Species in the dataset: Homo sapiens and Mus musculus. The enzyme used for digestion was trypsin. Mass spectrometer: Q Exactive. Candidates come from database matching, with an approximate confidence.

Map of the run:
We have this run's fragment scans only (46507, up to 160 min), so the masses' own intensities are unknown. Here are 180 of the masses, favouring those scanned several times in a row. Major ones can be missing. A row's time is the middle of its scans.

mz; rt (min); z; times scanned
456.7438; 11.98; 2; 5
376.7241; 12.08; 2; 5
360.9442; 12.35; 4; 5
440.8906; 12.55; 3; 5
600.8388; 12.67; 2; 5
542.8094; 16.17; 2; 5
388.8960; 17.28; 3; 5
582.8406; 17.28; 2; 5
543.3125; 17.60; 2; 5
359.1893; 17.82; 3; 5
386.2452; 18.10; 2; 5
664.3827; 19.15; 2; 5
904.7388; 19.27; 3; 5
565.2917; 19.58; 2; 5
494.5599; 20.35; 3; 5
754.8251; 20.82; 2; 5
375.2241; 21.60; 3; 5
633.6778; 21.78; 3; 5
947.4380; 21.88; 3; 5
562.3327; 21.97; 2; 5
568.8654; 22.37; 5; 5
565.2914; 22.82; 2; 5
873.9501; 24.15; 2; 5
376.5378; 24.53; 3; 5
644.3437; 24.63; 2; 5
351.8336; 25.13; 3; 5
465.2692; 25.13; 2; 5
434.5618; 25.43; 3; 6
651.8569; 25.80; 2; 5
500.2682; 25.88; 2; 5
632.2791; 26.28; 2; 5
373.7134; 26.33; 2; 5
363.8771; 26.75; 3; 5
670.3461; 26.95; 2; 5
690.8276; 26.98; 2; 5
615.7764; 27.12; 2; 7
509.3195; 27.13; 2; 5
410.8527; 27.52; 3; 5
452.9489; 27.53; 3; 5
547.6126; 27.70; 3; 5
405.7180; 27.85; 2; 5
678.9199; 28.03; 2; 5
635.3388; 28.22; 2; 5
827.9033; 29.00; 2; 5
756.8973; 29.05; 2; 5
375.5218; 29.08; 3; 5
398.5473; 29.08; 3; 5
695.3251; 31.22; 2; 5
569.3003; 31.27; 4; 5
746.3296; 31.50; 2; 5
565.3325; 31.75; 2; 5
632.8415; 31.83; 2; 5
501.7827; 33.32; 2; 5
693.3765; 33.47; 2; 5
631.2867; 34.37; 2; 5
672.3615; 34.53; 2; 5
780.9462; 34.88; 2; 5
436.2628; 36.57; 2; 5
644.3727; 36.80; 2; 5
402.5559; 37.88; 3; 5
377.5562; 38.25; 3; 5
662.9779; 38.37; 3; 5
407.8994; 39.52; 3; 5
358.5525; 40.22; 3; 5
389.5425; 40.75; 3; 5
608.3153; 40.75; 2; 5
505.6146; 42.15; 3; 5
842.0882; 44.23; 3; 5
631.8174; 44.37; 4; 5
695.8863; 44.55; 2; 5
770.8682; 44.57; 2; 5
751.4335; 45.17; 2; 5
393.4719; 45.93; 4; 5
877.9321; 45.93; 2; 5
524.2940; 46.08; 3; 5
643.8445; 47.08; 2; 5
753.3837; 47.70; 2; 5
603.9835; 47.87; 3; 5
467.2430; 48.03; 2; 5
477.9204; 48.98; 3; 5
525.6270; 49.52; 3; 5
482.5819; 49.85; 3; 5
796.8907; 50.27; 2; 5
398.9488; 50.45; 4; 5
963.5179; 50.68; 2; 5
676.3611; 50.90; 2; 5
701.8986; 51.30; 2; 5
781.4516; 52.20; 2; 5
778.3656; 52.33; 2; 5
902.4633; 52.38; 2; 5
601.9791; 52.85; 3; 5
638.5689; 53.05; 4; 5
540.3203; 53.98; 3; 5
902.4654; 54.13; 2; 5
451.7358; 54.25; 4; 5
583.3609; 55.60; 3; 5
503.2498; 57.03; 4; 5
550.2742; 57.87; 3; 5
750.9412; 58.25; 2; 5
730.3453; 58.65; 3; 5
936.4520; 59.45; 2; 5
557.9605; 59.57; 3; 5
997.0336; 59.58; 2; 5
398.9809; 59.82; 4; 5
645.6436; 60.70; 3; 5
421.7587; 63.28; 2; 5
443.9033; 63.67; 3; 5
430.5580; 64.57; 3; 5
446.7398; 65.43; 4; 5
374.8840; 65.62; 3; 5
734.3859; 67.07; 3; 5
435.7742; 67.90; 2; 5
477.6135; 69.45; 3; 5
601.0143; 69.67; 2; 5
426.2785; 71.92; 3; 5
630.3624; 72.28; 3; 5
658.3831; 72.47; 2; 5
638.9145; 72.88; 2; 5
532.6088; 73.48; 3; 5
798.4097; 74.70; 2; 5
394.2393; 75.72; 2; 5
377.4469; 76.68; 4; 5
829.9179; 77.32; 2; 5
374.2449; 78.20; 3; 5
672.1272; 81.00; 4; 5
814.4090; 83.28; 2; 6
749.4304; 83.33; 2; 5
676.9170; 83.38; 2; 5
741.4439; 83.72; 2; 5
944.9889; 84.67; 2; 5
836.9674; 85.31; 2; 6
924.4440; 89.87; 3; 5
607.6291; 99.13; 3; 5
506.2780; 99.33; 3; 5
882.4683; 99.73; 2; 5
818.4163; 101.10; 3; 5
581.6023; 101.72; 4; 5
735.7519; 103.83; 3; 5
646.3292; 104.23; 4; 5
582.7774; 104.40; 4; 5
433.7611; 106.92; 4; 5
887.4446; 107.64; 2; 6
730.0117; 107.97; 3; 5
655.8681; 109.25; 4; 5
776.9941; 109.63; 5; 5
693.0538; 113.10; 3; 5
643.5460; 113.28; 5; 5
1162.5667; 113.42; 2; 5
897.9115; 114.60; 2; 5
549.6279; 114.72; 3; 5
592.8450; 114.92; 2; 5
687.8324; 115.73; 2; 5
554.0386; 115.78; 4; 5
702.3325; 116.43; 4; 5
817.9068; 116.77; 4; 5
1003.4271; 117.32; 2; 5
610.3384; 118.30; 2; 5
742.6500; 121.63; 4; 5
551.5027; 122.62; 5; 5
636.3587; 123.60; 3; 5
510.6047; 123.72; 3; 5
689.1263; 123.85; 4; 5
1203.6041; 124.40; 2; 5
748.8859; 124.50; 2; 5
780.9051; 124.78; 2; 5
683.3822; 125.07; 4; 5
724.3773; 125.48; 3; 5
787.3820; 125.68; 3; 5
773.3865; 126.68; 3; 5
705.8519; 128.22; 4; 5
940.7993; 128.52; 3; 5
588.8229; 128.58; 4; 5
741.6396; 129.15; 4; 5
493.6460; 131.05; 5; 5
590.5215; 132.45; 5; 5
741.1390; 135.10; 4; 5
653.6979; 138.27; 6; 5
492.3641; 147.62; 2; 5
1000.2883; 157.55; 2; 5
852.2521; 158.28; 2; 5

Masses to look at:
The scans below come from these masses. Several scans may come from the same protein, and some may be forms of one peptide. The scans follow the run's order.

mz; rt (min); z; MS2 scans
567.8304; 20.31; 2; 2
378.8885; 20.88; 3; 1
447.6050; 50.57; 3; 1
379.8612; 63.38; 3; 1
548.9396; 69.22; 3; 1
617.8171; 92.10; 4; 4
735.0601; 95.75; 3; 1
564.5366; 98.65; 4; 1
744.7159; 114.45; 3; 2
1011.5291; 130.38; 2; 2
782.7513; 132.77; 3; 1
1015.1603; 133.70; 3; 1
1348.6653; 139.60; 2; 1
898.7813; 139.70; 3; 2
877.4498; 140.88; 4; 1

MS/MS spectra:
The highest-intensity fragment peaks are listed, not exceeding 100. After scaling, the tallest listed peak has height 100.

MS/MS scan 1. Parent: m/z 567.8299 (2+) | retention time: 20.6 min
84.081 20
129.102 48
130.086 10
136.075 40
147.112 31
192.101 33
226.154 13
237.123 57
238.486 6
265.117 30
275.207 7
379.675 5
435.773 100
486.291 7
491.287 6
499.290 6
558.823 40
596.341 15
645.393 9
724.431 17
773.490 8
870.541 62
Candidate: YTPKEQLKK [0.99]
Source protein: Bifunctional methylenetetrahydrofolate dehydrogenase/cyclohydrolase, mitochondrial (MTHFD2, P13995)
Peak labels:
435.773 → y7++
870.541 → y7
237.123 → a2
129.102 → y1-H2O
136.075 → imm(Y)
558.823 → precursor-H2O++
147.112 → y1
265.117 → b2
84.081 → imm(K-NH3)
724.431 → internal PKEQLK
596.341 → internal PKEQL
226.154 → internal PK
130.086 → y1-NH3
645.393 → y5
773.490 → y6
275.207 → y2
486.291 → y8++

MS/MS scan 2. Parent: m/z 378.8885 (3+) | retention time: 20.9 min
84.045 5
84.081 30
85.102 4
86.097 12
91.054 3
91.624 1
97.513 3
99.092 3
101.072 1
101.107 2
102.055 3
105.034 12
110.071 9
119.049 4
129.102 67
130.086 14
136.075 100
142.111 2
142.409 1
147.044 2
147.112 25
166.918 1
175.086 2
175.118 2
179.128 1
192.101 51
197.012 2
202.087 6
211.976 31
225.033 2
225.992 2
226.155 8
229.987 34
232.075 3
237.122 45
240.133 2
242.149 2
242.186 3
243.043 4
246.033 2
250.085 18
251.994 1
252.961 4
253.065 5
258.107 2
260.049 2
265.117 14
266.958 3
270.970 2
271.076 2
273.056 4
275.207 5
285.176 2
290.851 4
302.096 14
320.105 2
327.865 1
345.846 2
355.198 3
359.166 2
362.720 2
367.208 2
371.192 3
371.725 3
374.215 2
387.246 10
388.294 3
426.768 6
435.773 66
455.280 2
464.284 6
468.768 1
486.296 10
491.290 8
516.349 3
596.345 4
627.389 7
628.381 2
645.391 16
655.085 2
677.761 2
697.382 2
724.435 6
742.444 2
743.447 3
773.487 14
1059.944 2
Same neutral mass as scan 1, in a different charge state and at about the same time. Recurring here: that scan's b2, y1, y2, y5, y6, y7++ and y8++.
Candidate: YTPKEQLKK [0.99]
Source protein: Bifunctional methylenetetrahydrofolate dehydrogenase/cyclohydrolase, mitochondrial (MTHFD2, P13995)
Peak labels:
136.075 → imm(Y)
129.102 → y1-H2O
435.773 → y7++
237.122 → a2
84.081 → imm(K-NH3)
147.112 → y1
645.391 → y5
265.117 → b2
130.086 → y1-NH3
773.487 → y6
86.097 → imm(L/I)
486.296 → y8++
387.246 → y6++
226.155 → internal PK
724.435 → internal PKEQLK
426.768 → y7-H2O++
275.207 → y2
84.045 → imm(E-H2O)
290.851 → y7+++
355.198 → internal PKE
242.186 → internal LK
102.055 → imm(E)
516.349 → y4
388.294 → y3
371.192 → internal EQL
258.107 → internal EQ
101.107 → imm(K)
242.149 → internal QL
101.072 → imm(Q)

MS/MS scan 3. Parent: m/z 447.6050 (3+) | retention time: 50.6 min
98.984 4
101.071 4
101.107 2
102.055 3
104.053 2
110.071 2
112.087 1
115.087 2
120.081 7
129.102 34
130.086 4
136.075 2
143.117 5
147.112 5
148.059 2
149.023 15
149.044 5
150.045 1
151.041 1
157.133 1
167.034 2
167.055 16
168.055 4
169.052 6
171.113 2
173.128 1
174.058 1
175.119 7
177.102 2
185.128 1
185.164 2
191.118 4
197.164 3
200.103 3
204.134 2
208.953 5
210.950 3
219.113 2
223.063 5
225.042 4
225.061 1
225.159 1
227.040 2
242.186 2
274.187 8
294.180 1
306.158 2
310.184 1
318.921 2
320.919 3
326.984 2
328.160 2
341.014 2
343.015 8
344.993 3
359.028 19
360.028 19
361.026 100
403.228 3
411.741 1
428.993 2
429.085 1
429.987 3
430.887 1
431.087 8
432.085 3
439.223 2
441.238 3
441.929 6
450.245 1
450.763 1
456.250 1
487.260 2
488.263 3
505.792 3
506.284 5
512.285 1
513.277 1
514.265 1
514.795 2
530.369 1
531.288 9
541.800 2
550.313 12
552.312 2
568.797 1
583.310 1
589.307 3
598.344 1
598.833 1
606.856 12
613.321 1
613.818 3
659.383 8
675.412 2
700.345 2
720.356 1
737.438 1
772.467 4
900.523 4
Candidate: KLAQQIKQEVR [0.99]
Source protein: Bifunctional methylenetetrahydrofolate dehydrogenase/cyclohydrolase, mitochondrial (MTHFD2, P13995)
Peak labels:
550.313 → y9++
606.856 → y10++
531.288 → y4
659.383 → y5
274.187 → y2
175.119 → y1
441.929 → precursor-NH3+++
506.284 → y8-NH3++
772.467 → y6
101.071 → imm(Q)
900.523 → y7
403.228 → y3
505.792 → y8-H2O++
102.055 → imm(E)
328.160 → internal AQQ
552.312 → b5-NH3
242.186 → b2
514.795 → y8++
541.800 → y9-NH3++
101.107 → a1
598.344 → y10-NH3++
513.277 → y4-H2O
514.265 → y4-NH3
225.159 → b2-NH3
450.763 → y7++
112.087 → imm(R-NH3)

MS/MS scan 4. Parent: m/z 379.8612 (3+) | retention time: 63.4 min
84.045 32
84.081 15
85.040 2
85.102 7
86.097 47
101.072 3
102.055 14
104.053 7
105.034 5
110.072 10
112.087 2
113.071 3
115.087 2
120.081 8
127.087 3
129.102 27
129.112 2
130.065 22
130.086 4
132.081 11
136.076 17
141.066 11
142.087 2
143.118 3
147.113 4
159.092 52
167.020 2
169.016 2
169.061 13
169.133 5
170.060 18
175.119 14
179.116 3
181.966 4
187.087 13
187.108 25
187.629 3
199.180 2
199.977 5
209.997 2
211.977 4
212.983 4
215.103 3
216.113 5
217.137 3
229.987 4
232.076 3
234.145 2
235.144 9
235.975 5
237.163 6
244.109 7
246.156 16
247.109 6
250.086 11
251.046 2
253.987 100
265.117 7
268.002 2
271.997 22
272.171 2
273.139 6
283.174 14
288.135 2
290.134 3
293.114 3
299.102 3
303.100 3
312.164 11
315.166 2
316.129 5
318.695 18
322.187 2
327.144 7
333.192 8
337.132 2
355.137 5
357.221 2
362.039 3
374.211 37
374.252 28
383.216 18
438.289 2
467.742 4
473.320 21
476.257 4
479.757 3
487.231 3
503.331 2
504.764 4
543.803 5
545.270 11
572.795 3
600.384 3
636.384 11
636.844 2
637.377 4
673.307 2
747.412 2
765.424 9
Candidate: EGWEYVKAR [0.99]
Source protein: MICOS complex subunit MIC13 (MICOS13, Q5XKP0)
Peak labels:
159.092 → imm(W)
374.211 → y6-H2O++
84.045 → imm(E-H2O)
374.252 → y3
473.320 → y4
318.695 → y5++
383.216 → y6++
136.076 → imm(Y)
246.156 → y2
84.081 → imm(K-NH3)
175.119 → y1
102.055 → a1
169.061 → b2-H2O
636.384 → y5
765.424 → y6
237.163 → y4++
355.137 → b3-H2O
467.742 → y7-NH3++
476.257 → y7++
504.764 → y8++
187.629 → y3++
179.116 → y3-NH3++
747.412 → y6-H2O
112.087 → imm(R-NH3)
357.221 → y3-NH3
129.112 → imm(R)

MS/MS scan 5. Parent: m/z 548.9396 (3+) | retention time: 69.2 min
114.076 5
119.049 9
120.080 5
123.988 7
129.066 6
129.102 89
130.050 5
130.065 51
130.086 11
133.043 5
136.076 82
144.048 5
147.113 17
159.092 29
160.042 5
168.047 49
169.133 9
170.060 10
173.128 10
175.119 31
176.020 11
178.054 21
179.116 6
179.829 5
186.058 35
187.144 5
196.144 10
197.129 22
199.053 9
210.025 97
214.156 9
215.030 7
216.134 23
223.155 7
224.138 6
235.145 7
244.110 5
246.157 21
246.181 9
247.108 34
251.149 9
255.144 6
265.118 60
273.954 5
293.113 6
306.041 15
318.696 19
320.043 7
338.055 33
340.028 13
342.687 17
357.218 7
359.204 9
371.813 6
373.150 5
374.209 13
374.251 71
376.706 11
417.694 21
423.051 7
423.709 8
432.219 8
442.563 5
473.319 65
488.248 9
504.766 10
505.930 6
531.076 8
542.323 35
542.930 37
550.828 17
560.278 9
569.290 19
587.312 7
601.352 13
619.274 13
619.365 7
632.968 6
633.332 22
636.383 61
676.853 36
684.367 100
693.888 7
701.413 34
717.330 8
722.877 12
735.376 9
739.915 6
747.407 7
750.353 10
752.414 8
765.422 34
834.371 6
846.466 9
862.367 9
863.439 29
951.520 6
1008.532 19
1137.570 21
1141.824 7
Relative to scan 4, this peptide measures about 507.24 Da heavier. Recurring here: scan 4's y1, y2, y3, y4, y5, y5++, y6 and y8++.
Candidate: EYSKEGWEYVKAR [0.99]
Source protein: MICOS complex subunit MIC13 (MICOS13, Q5XKP0)
Peak labels:
136.076 → imm(Y)
374.251 → y3
473.319 → y4
636.383 → y5
265.118 → a2
542.930 → precursor-H2O+++
676.853 → y11++
765.422 → y6
175.119 → y1
159.092 → imm(W)
633.332 → y10++
1137.570 → y9
246.157 → y2
569.290 → y9++
1008.532 → y8
318.696 → y5++
374.209 → y6-H2O++
619.274 → b5-H2O
504.766 → y8++
862.367 → b7-H2O
560.278 → y9-H2O++
747.407 → y6-H2O
179.116 → y3-NH3++
293.113 → b2
373.150 → internal EGW

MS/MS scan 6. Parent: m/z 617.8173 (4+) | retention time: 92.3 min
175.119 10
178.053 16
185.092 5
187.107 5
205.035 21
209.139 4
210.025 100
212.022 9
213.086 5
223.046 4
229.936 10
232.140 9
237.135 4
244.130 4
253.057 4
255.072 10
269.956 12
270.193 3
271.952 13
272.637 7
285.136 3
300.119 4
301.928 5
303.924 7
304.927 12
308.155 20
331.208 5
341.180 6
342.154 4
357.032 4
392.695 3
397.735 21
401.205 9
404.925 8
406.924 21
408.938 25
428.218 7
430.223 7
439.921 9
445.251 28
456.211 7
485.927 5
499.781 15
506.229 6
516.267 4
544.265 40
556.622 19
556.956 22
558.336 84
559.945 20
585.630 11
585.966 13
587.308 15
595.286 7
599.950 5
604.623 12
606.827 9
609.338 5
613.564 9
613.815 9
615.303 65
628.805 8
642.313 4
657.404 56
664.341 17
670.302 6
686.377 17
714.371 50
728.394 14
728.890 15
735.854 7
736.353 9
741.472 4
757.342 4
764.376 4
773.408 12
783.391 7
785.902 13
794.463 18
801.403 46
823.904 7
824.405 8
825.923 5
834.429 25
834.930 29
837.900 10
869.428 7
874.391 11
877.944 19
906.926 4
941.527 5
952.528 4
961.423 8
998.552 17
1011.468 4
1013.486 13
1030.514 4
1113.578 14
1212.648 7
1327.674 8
Candidate: RIC[Carbamidomethyl]NAVSPDKDVDGFHVINVGR [0.99]
Source protein: Bifunctional methylenetetrahydrofolate dehydrogenase/cyclohydrolase, mitochondrial (MTHFD2, P13995)
Peak labels:
558.336 → y5
615.303 → b5
657.404 → y6
714.371 → b6
801.403 → b7
544.265 → b4
834.930 → y15++ 13C
445.251 → y4
834.429 → y15++
556.956 → y15+++ 13C
397.735 → y7++
308.155 → b5++
556.622 → y15+++
877.944 → y16++
794.463 → y7
686.377 → a6
664.341 → y12++
998.552 → y9
587.308 → a5
499.781 → y9++
728.890 → y13++ 13C
728.394 → y13++
1113.578 → y10
785.902 → y14++
585.966 → y16+++ 13C
1013.486 → b9
604.623 → b16+++
773.408 → a7
585.630 → y16+++
837.900 → b15++
175.119 → y1
736.353 → b13++ 13C
401.205 → b7++
232.140 → y2
613.815 → precursor-NH3++++ 13C
606.827 → y11++
613.564 → precursor-NH3++++
628.805 → b11++
1327.674 → y12
1212.648 → y11
456.211 → internal PDKD
272.637 → b4++
735.854 → b13++
430.223 → b3
869.428 → y16-NH3++
783.391 → b7-H2O
670.302 → internal PDKDVD
341.180 → internal PDK
185.092 → internal SP
331.208 → y3
485.927 → y13+++
825.923 → y15-NH3++
187.107 → internal VS
213.086 → internal PD
941.527 → y8
342.154 → internal GFH
209.139 → internal HV-CO
244.130 → internal DK
300.119 → internal SPD
516.267 → a4
237.135 → internal HV
285.136 → internal FH
392.695 → b7-NH3++
270.193 → b2

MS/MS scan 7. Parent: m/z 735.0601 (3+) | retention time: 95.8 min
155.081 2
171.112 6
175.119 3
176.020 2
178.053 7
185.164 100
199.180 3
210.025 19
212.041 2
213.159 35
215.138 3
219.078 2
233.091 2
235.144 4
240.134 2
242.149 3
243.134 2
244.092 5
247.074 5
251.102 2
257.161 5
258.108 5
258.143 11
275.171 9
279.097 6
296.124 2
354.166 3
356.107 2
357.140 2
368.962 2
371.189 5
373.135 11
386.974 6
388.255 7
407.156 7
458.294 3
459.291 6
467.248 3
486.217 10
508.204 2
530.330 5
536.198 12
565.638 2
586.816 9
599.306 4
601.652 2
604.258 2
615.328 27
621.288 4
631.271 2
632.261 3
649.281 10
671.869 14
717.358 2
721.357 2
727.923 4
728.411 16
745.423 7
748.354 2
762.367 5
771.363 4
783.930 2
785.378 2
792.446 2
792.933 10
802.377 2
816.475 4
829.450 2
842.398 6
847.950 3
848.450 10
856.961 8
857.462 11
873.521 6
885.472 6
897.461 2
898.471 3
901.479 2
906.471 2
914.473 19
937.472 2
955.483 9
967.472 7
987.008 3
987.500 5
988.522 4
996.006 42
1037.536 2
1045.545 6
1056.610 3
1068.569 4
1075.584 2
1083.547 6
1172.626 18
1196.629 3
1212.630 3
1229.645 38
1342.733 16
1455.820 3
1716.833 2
Candidate: LVYDQELLGPSDKSQAALQK [0.99]
Source protein: MICOS complex subunit MIC13 (MICOS13, Q5XKP0)
Peak labels:
185.164 → a2
996.006 → y18++
1229.645 → y12
213.159 → b2
615.328 → y12++
914.473 → y17++
1172.626 → y11
728.411 → y14++
1342.733 → y13
671.869 → y13++
536.198 → internal YDQE
857.462 → y16++ 13C
373.135 → internal DQE
258.143 → y2-NH3
486.217 → internal DQEL
792.933 → y15++
848.450 → y16-NH3++
586.816 → y11++
275.171 → y2
856.961 → y16++
388.255 → y3
407.156 → internal YDQ
745.423 → y7
873.521 → y8
279.097 → internal YD
1045.545 → y19++
171.112 → internal LG
459.291 → y4
530.330 → y5
257.161 → y2-H2O
987.500 → y18-NH3++
244.092 → internal DQ
258.108 → internal QE
371.189 → internal QEL
1212.630 → y12-NH3
1455.820 → y14
215.138 → internal EL-CO
987.008 → y18-H2O++
847.950 → y16-H2O++
242.149 → internal LQ
357.140 → internal GPSD
748.354 → b6
783.930 → y15-H2O++
251.102 → internal YD-CO
243.134 → internal EL
1075.584 → y10
721.357 → b13-NH3++
155.081 → internal GP

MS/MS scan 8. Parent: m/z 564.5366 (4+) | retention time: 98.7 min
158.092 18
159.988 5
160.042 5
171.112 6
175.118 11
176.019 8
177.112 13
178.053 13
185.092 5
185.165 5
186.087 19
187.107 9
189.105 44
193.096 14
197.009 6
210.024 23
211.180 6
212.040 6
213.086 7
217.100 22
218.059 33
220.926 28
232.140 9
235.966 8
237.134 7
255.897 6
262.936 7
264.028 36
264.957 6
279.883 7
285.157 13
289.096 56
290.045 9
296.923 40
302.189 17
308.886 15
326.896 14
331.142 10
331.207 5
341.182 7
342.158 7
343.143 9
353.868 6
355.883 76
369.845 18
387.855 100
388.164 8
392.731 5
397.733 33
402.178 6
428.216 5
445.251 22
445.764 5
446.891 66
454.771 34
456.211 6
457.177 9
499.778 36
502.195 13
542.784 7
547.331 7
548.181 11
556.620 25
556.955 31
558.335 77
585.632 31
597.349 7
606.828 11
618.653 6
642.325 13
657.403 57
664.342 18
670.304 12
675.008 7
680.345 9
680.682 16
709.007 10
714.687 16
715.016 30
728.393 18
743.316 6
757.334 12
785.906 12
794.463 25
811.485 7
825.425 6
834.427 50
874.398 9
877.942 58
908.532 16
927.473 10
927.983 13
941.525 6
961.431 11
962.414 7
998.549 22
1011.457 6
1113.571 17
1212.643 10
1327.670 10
Compared with scan 6, this peptide measures about 213.12 Da lighter. The peaks in common include scan 6's y12, y12++, y13++, y14++, y15++, y15+++, y16++ and y16+++. Moved by the same mass: that scan's b3 to 217.100 (b2 here), b4 to 331.142 (b3 here), b5 to 402.178 (b4 here).
Candidate: ICNAVSPDKDVDGFHVINVGR [0.99]
Source protein: Bifunctional methylenetetrahydrofolate dehydrogenase/cyclohydrolase, mitochondrial (MTHFD2, P13995)
Peak labels:
558.335 → y5
877.942 → y16++
657.403 → y6
289.096 → internal CNA
834.427 → y15++
189.105 → a2
499.778 → y9++
218.059 → internal CN
397.733 → y7++
556.955 → y15+++ 13C
585.632 → y16+++
715.016 → y20+++ 13C
794.463 → y7
556.620 → y15+++
998.549 → y9
217.100 → b2
445.251 → y4
186.087 → internal NA
158.092 → y1-NH3
728.393 → y13++
664.342 → y12++
1113.571 → y10
714.687 → y20+++
680.682 → y19+++ 13C
927.983 → y17++ 13C
285.157 → internal NAV
785.906 → y14++
670.304 → internal PDKDVD
606.828 → y11++
175.118 → y1
927.473 → y17++
331.142 → b3
1327.670 → y12
1212.643 → y11
680.345 → y19+++
187.107 → internal VS
232.140 → y2
388.164 → internal CNAV
341.182 → internal PDK
237.134 → internal HV
213.086 → internal PD
342.158 → internal GFH
456.211 → b9-NH3++
402.178 → b4
618.653 → y17+++
941.525 → y8
171.112 → internal AV
825.425 → y15-H2O++
185.092 → internal SP
428.216 → internal SPDK
331.207 → y3

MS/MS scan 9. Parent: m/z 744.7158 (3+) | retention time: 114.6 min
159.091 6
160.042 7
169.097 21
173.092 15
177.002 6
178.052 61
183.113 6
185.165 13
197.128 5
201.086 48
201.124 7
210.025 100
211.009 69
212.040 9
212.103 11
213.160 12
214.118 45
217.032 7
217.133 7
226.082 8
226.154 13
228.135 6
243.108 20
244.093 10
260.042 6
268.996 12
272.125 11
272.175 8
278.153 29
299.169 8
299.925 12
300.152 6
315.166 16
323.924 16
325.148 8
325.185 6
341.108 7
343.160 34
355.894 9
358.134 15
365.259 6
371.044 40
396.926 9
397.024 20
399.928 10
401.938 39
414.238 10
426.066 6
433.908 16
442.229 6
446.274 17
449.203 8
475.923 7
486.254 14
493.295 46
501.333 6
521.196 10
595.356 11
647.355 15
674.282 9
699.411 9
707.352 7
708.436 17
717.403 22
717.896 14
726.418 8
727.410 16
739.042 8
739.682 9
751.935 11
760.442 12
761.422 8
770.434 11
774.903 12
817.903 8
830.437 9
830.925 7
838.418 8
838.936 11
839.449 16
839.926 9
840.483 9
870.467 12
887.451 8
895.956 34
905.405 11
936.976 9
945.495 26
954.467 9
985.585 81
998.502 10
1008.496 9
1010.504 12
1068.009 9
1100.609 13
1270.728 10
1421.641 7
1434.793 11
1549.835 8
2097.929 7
Candidate: AAAEVNQDYGLDPKIANAIMK [0.99]
Source protein: Fumarate hydratase, mitochondrial (FH, P07954)
Peak labels:
985.585 → y9
493.295 → y9++
214.118 → b3
895.956 → y16++
343.160 → b4
278.153 → y2
945.495 → y17++
315.166 → a4
647.355 → y6
358.134 → internal NQD
1100.609 → y10
760.442 → y7
774.903 → y14++
272.125 → internal AAE
595.356 → internal PKIANA
838.936 → y15++
521.196 → internal NQDY
1270.728 → y12
936.976 → y17-NH3++
887.451 → y16-NH3++
739.042 → precursor-NH3+++
449.203 → internal DYGL
299.169 → internal IAN
325.148 → b4-H2O
442.229 → b5

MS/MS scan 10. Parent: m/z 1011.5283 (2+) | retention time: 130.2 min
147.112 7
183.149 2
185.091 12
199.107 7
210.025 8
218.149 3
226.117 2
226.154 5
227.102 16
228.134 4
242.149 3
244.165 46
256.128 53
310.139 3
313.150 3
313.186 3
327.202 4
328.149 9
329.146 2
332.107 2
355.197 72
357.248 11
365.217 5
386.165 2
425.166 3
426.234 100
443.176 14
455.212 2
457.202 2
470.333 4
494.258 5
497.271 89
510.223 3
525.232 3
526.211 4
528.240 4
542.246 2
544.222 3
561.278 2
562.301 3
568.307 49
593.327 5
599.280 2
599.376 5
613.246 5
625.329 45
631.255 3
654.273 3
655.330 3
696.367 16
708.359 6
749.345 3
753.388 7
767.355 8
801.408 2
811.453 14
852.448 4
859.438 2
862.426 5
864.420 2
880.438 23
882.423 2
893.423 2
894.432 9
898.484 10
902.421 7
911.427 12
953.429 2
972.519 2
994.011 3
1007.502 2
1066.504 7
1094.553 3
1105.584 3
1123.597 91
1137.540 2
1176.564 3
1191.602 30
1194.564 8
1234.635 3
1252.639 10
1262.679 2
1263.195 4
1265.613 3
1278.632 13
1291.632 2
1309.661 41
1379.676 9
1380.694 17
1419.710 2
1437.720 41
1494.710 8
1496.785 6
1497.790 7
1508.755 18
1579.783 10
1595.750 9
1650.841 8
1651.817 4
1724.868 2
Candidate: no reliable match
Seems to contain ions of: EAPETDTSPSLWDVEFAK/2 at m/z 1011.47, with y1 147.112, y2 218.149, y3 365.217, y4 494.258, y5 593.327, y6 708.359, y7 894.432, y9 1094.553, y10 1191.602, y11 1278.632, y12 1379.676, y13 1494.710, y14 1595.750

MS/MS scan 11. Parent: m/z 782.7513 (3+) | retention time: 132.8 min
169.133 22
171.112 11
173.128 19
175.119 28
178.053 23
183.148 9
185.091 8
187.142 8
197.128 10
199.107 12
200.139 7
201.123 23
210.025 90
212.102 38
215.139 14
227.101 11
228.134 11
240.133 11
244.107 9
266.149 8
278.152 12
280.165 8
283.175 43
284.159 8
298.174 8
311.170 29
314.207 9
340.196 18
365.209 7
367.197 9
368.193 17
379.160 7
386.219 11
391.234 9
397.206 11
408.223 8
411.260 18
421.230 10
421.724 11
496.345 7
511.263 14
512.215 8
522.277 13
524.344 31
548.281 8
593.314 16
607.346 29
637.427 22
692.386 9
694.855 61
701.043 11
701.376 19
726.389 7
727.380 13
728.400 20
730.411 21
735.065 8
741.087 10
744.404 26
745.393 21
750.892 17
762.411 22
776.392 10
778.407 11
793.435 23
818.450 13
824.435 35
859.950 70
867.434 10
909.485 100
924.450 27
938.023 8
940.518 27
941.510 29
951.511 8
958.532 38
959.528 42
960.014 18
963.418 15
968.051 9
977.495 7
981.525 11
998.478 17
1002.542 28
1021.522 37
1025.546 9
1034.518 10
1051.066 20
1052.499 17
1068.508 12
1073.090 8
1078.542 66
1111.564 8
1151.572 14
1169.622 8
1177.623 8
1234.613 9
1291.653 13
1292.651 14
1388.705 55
Candidate: QKAGYITPVPGGVGPMTVAMLMK [0.99]
Source protein: Bifunctional methylenetetrahydrofolate dehydrogenase/cyclohydrolase, mitochondrial (MTHFD2, P13995)
Peak labels:
1078.542 → y10
694.855 → y14++
1388.705 → y14
959.528 → b9 13C
958.532 → b9
212.102 → internal PGG
1021.522 → y9
941.510 → b9-NH3
311.170 → b3-NH3
940.518 → b9-H2O
793.435 → y7
762.411 → b7
745.393 → b7-NH3
411.260 → internal ITPV
368.193 → b4-NH3
593.314 → y5
511.263 → y9++
1292.651 → y13 13C
522.277 → y4
1291.653 → y13
278.152 → y2
240.133 → b2-NH3
421.724 → b8-NH3++
981.525 → y19++
776.392 → y7-NH3
421.230 → b8-H2O++
391.234 → y3
692.386 → y6
548.281 → b5
298.174 → internal TPV
408.223 → internal PVPGG
280.165 → internal TPV-H2O
1177.623 → y11
1169.622 → b12

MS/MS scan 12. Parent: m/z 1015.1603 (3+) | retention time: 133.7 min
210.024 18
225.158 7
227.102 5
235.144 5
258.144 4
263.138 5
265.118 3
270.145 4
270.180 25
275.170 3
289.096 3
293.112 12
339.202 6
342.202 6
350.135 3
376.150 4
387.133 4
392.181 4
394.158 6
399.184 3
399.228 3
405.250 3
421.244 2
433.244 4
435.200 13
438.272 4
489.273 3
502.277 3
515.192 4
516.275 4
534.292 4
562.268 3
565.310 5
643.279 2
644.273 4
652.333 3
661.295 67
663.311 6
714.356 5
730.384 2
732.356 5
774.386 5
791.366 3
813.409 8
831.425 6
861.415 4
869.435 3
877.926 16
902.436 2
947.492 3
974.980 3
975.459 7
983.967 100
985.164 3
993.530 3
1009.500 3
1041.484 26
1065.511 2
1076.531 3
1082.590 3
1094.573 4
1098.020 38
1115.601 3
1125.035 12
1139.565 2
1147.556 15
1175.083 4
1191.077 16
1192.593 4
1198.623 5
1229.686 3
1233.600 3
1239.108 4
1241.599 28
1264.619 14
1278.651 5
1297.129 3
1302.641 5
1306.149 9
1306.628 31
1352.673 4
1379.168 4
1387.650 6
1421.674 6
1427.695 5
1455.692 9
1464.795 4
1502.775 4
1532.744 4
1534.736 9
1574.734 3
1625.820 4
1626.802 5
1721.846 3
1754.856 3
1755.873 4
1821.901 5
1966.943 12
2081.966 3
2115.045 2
Candidate: K[Acetyl]HEKDWNPDEPRDFIDAFLIEMQK [0.40]; alternatively [Acetyl]-KHEKDWNPDEPRDFIDAFLIEMQK [0.05]
Too few site-determining ions to place the modification firmly.
Source protein: Cytochrome P450 2J5 (Cyp2j5, O54749, Mus musculus), if the peptide is right
Peak labels for the leading candidate:
983.967 → y16++
661.295 → b10++
1966.943 → y16
813.409 → y13++
975.459 → b15++
663.311 → b5-NH3
565.310 → b4
1094.573 → y9
258.144 → y2-NH3
1625.820 → y13
974.980 → y16-H2O++
1076.531 → y9-H2O
1009.500 → precursor-NH3+++
275.170 → y2
1574.734 → b12

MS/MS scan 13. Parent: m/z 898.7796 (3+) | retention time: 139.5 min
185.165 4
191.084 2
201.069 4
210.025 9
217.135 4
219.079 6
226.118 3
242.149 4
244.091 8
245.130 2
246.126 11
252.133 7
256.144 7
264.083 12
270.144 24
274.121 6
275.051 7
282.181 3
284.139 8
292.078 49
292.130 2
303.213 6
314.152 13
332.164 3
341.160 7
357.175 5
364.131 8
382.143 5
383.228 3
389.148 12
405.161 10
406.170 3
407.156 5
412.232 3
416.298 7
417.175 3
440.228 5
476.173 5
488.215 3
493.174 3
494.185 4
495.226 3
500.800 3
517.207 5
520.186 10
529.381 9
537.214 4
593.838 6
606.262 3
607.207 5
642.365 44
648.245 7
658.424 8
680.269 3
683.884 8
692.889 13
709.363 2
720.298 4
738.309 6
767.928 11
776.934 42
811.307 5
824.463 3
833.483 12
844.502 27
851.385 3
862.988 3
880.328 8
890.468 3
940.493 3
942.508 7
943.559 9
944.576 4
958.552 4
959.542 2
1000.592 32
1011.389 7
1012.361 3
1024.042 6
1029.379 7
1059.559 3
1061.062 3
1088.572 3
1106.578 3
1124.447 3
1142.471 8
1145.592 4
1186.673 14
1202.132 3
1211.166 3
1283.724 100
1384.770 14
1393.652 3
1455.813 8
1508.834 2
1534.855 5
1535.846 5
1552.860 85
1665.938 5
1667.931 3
Candidate: MC[Carbamidomethyl]LDQYSMLPATPWGVWEIIKR [0.99]
Source protein: Bifunctional methylenetetrahydrofolate dehydrogenase/cyclohydrolase, mitochondrial (MTHFD2, P13995)
Peak labels:
1283.724 → y10
1552.860 → y13
292.078 → b2
642.365 → y10++
776.934 → y13++
1000.592 → y8
844.502 → y6
270.144 → internal PAT
1186.673 → y9
1384.770 → y11
692.889 → y11++
314.152 → internal SML-H2O
833.483 → y14++
389.148 → internal C[Carbamidomethyl]LD
264.083 → a2
246.126 → internal C[Carbamidomethyl]L-CO
767.928 → y13-H2O++
405.161 → b3
520.186 → b4
529.381 → y4
1455.813 → y12
683.884 → y11-H2O++
284.139 → internal PW
1142.471 → b9
658.424 → y5
364.131 → internal YSM-H2O
244.091 → internal DQ
880.328 → b7-H2O
648.245 → b5
256.144 → internal PW-CO
341.160 → internal PWG
942.508 → y16++
1029.379 → b8
252.133 → internal PAT-H2O
416.298 → y3
219.079 → internal SM
274.121 → internal C[Carbamidomethyl]L
303.213 → y2
593.838 → y9++
1024.042 → y17++
357.175 → internal LDQ
407.156 → internal DQY
1665.938 → y14
811.307 → b6
517.207 → internal C[Carbamidomethyl]LDQ
1535.846 → y13-NH3
382.143 → internal YSM
1534.855 → y13-H2O
440.228 → internal PWGV
201.069 → internal SM-H2O
1145.592 → y19++
217.135 → internal ML-CO
494.185 → internal DQYS
332.164 → internal SML
1012.361 → b8-NH3
1124.447 → b9-H2O
824.463 → y14-H2O++
1202.132 → y20++
383.228 → internal LPAT
500.800 → y8++
495.226 → internal YSML
282.181 → internal LPA
245.130 → internal ML
191.084 → internal SM-CO
292.130 → internal QY

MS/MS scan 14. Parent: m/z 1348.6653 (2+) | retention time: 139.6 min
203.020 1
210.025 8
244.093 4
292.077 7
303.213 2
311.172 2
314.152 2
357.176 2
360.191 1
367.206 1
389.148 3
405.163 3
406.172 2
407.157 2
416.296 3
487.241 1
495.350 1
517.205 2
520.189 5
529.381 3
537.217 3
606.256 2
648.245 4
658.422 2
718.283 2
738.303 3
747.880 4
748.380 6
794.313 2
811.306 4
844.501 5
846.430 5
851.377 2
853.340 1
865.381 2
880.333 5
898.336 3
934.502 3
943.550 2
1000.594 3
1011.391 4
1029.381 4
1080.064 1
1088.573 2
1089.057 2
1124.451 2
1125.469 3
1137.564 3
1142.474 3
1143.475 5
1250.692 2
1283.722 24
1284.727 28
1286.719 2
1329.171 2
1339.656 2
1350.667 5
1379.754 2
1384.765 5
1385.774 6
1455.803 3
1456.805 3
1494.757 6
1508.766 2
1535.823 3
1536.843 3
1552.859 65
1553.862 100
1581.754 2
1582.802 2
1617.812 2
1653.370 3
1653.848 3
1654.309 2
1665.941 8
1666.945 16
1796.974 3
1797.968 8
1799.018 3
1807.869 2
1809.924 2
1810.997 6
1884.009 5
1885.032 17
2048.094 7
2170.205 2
Candidate: MC[Carbamidomethyl]LDQYSMLPATPWGVWEIIKR isolated at M+2 [0.99]
Source protein: Bifunctional methylenetetrahydrofolate dehydrogenase/cyclohydrolase, mitochondrial (MTHFD2, P13995)
Peak labels:
1553.862 → y13 13C
1552.859 → y13
1284.727 → y10 13C
1283.722 → y10
1666.945 → y14 13C
1797.968 → y15 13C
1665.941 → y14
292.077 → b2
1385.774 → y11 13C
1884.009 → y16
880.333 → b7-H2O
844.501 → y6
520.189 → b4
1384.765 → y11
1143.475 → b9 13C
811.306 → b6
1029.381 → b8
648.245 → b5
898.336 → b7
389.148 → internal C[Carbamidomethyl]LD
1796.974 → y15
405.163 → b3
1456.805 → y12 13C
1000.594 → y8
1142.474 → b9
1535.823 → y13-NH3
529.381 → y4
416.296 → y3
1455.803 → y12
303.213 → y2
517.205 → internal C[Carbamidomethyl]LDQ
407.157 → internal DQY
658.422 → y5
1124.451 → b9-H2O
357.176 → internal LDQ

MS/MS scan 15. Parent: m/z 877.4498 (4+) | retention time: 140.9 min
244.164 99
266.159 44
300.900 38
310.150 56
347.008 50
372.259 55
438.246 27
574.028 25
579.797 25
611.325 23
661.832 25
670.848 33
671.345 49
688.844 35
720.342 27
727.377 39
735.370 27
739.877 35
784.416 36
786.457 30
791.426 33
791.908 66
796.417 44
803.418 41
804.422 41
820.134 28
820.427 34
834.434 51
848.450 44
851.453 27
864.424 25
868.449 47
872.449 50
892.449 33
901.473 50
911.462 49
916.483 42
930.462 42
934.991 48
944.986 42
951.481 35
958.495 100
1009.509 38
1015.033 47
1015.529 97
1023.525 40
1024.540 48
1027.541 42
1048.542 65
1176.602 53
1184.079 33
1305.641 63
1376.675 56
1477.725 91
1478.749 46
Candidate: TAHKN[Deamidated]GSTLKETAIELGYLTAEQFDEWVKPK isolated at M+1 [0.90]
Source protein: Fumarate hydratase, mitochondrial (FH, P07954)
Peak labels:
958.495 → b18++
244.164 → y2
1015.529 → b19++ 13C
1477.725 → y12
791.908 → b15++
1048.542 → y8
1305.641 → y10
1376.675 → y11
310.150 → b3
372.259 → y3
1176.602 → y9
901.473 → y7
671.345 → b13++ 13C
911.462 → b9
1015.033 → b19++
868.449 → b17-NH3++
848.450 → b16++
266.159 → internal HK
1023.525 → y27+++
727.377 → b14++
688.844 → y11++
670.848 → b13++
786.457 → y6
438.246 → b4
661.832 → b13-H2O++
579.797 → y9-H2O++

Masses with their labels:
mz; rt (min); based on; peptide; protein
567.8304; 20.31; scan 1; YTPKEQLKK; MTHFD2
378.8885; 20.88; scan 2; YTPKEQLKK; MTHFD2
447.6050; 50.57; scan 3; KLAQQIKQEVR; MTHFD2
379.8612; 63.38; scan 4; EGWEYVKAR; MICOS13
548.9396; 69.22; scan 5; EYSKEGWEYVKAR; MICOS13
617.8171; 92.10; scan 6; RIC[Carbamidomethyl]NAVSPDKDVDGFHVINVGR; MTHFD2
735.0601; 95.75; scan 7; LVYDQELLGPSDKSQAALQK; MICOS13
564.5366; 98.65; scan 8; ICNAVSPDKDVDGFHVINVGR; MTHFD2
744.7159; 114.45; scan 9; AAAEVNQDYGLDPKIANAIMK; FH
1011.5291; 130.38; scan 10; unassigned; -
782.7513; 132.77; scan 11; QKAGYITPVPGGVGPMTVAMLMK; MTHFD2
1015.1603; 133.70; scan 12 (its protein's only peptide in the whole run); K[Acetyl]HEKDWNPDEPRDFIDAFLIEMQK (only a guess); Cyp2j5, if the peptide is right (rests on one peptide)
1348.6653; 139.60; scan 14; MC[Carbamidomethyl]LDQYSMLPATPWGVWEIIKR isolated at M+2; MTHFD2
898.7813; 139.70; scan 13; MC[Carbamidomethyl]LDQYSMLPATPWGVWEIIKR; MTHFD2
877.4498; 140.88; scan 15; TAHKN[Deamidated]GSTLKETAIELGYLTAEQFDEWVKPK isolated at M+1; FH

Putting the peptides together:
- Scans 1, 2, 3, 6, 8, 11, 13 and 14: 6 peptides of Bifunctional methylenetetrahydrofolate dehydrogenase/cyclohydrolase, mitochondrial (MTHFD2, P13995). These scans cover residues 44-54, 143-186, 234-242 and 300-322 of its 350 residues.
- Scans 4, 5 and 7: 3 peptides of MICOS complex subunit MIC13 (MICOS13, Q5XKP0). These scans cover residues 24-43 and 104-116 of its 118 residues.
- Scans 9 and 15: 2 peptides of Fumarate hydratase, mitochondrial (FH, P07954). These scans cover residues 102-122 and 474-504 of its 510 residues.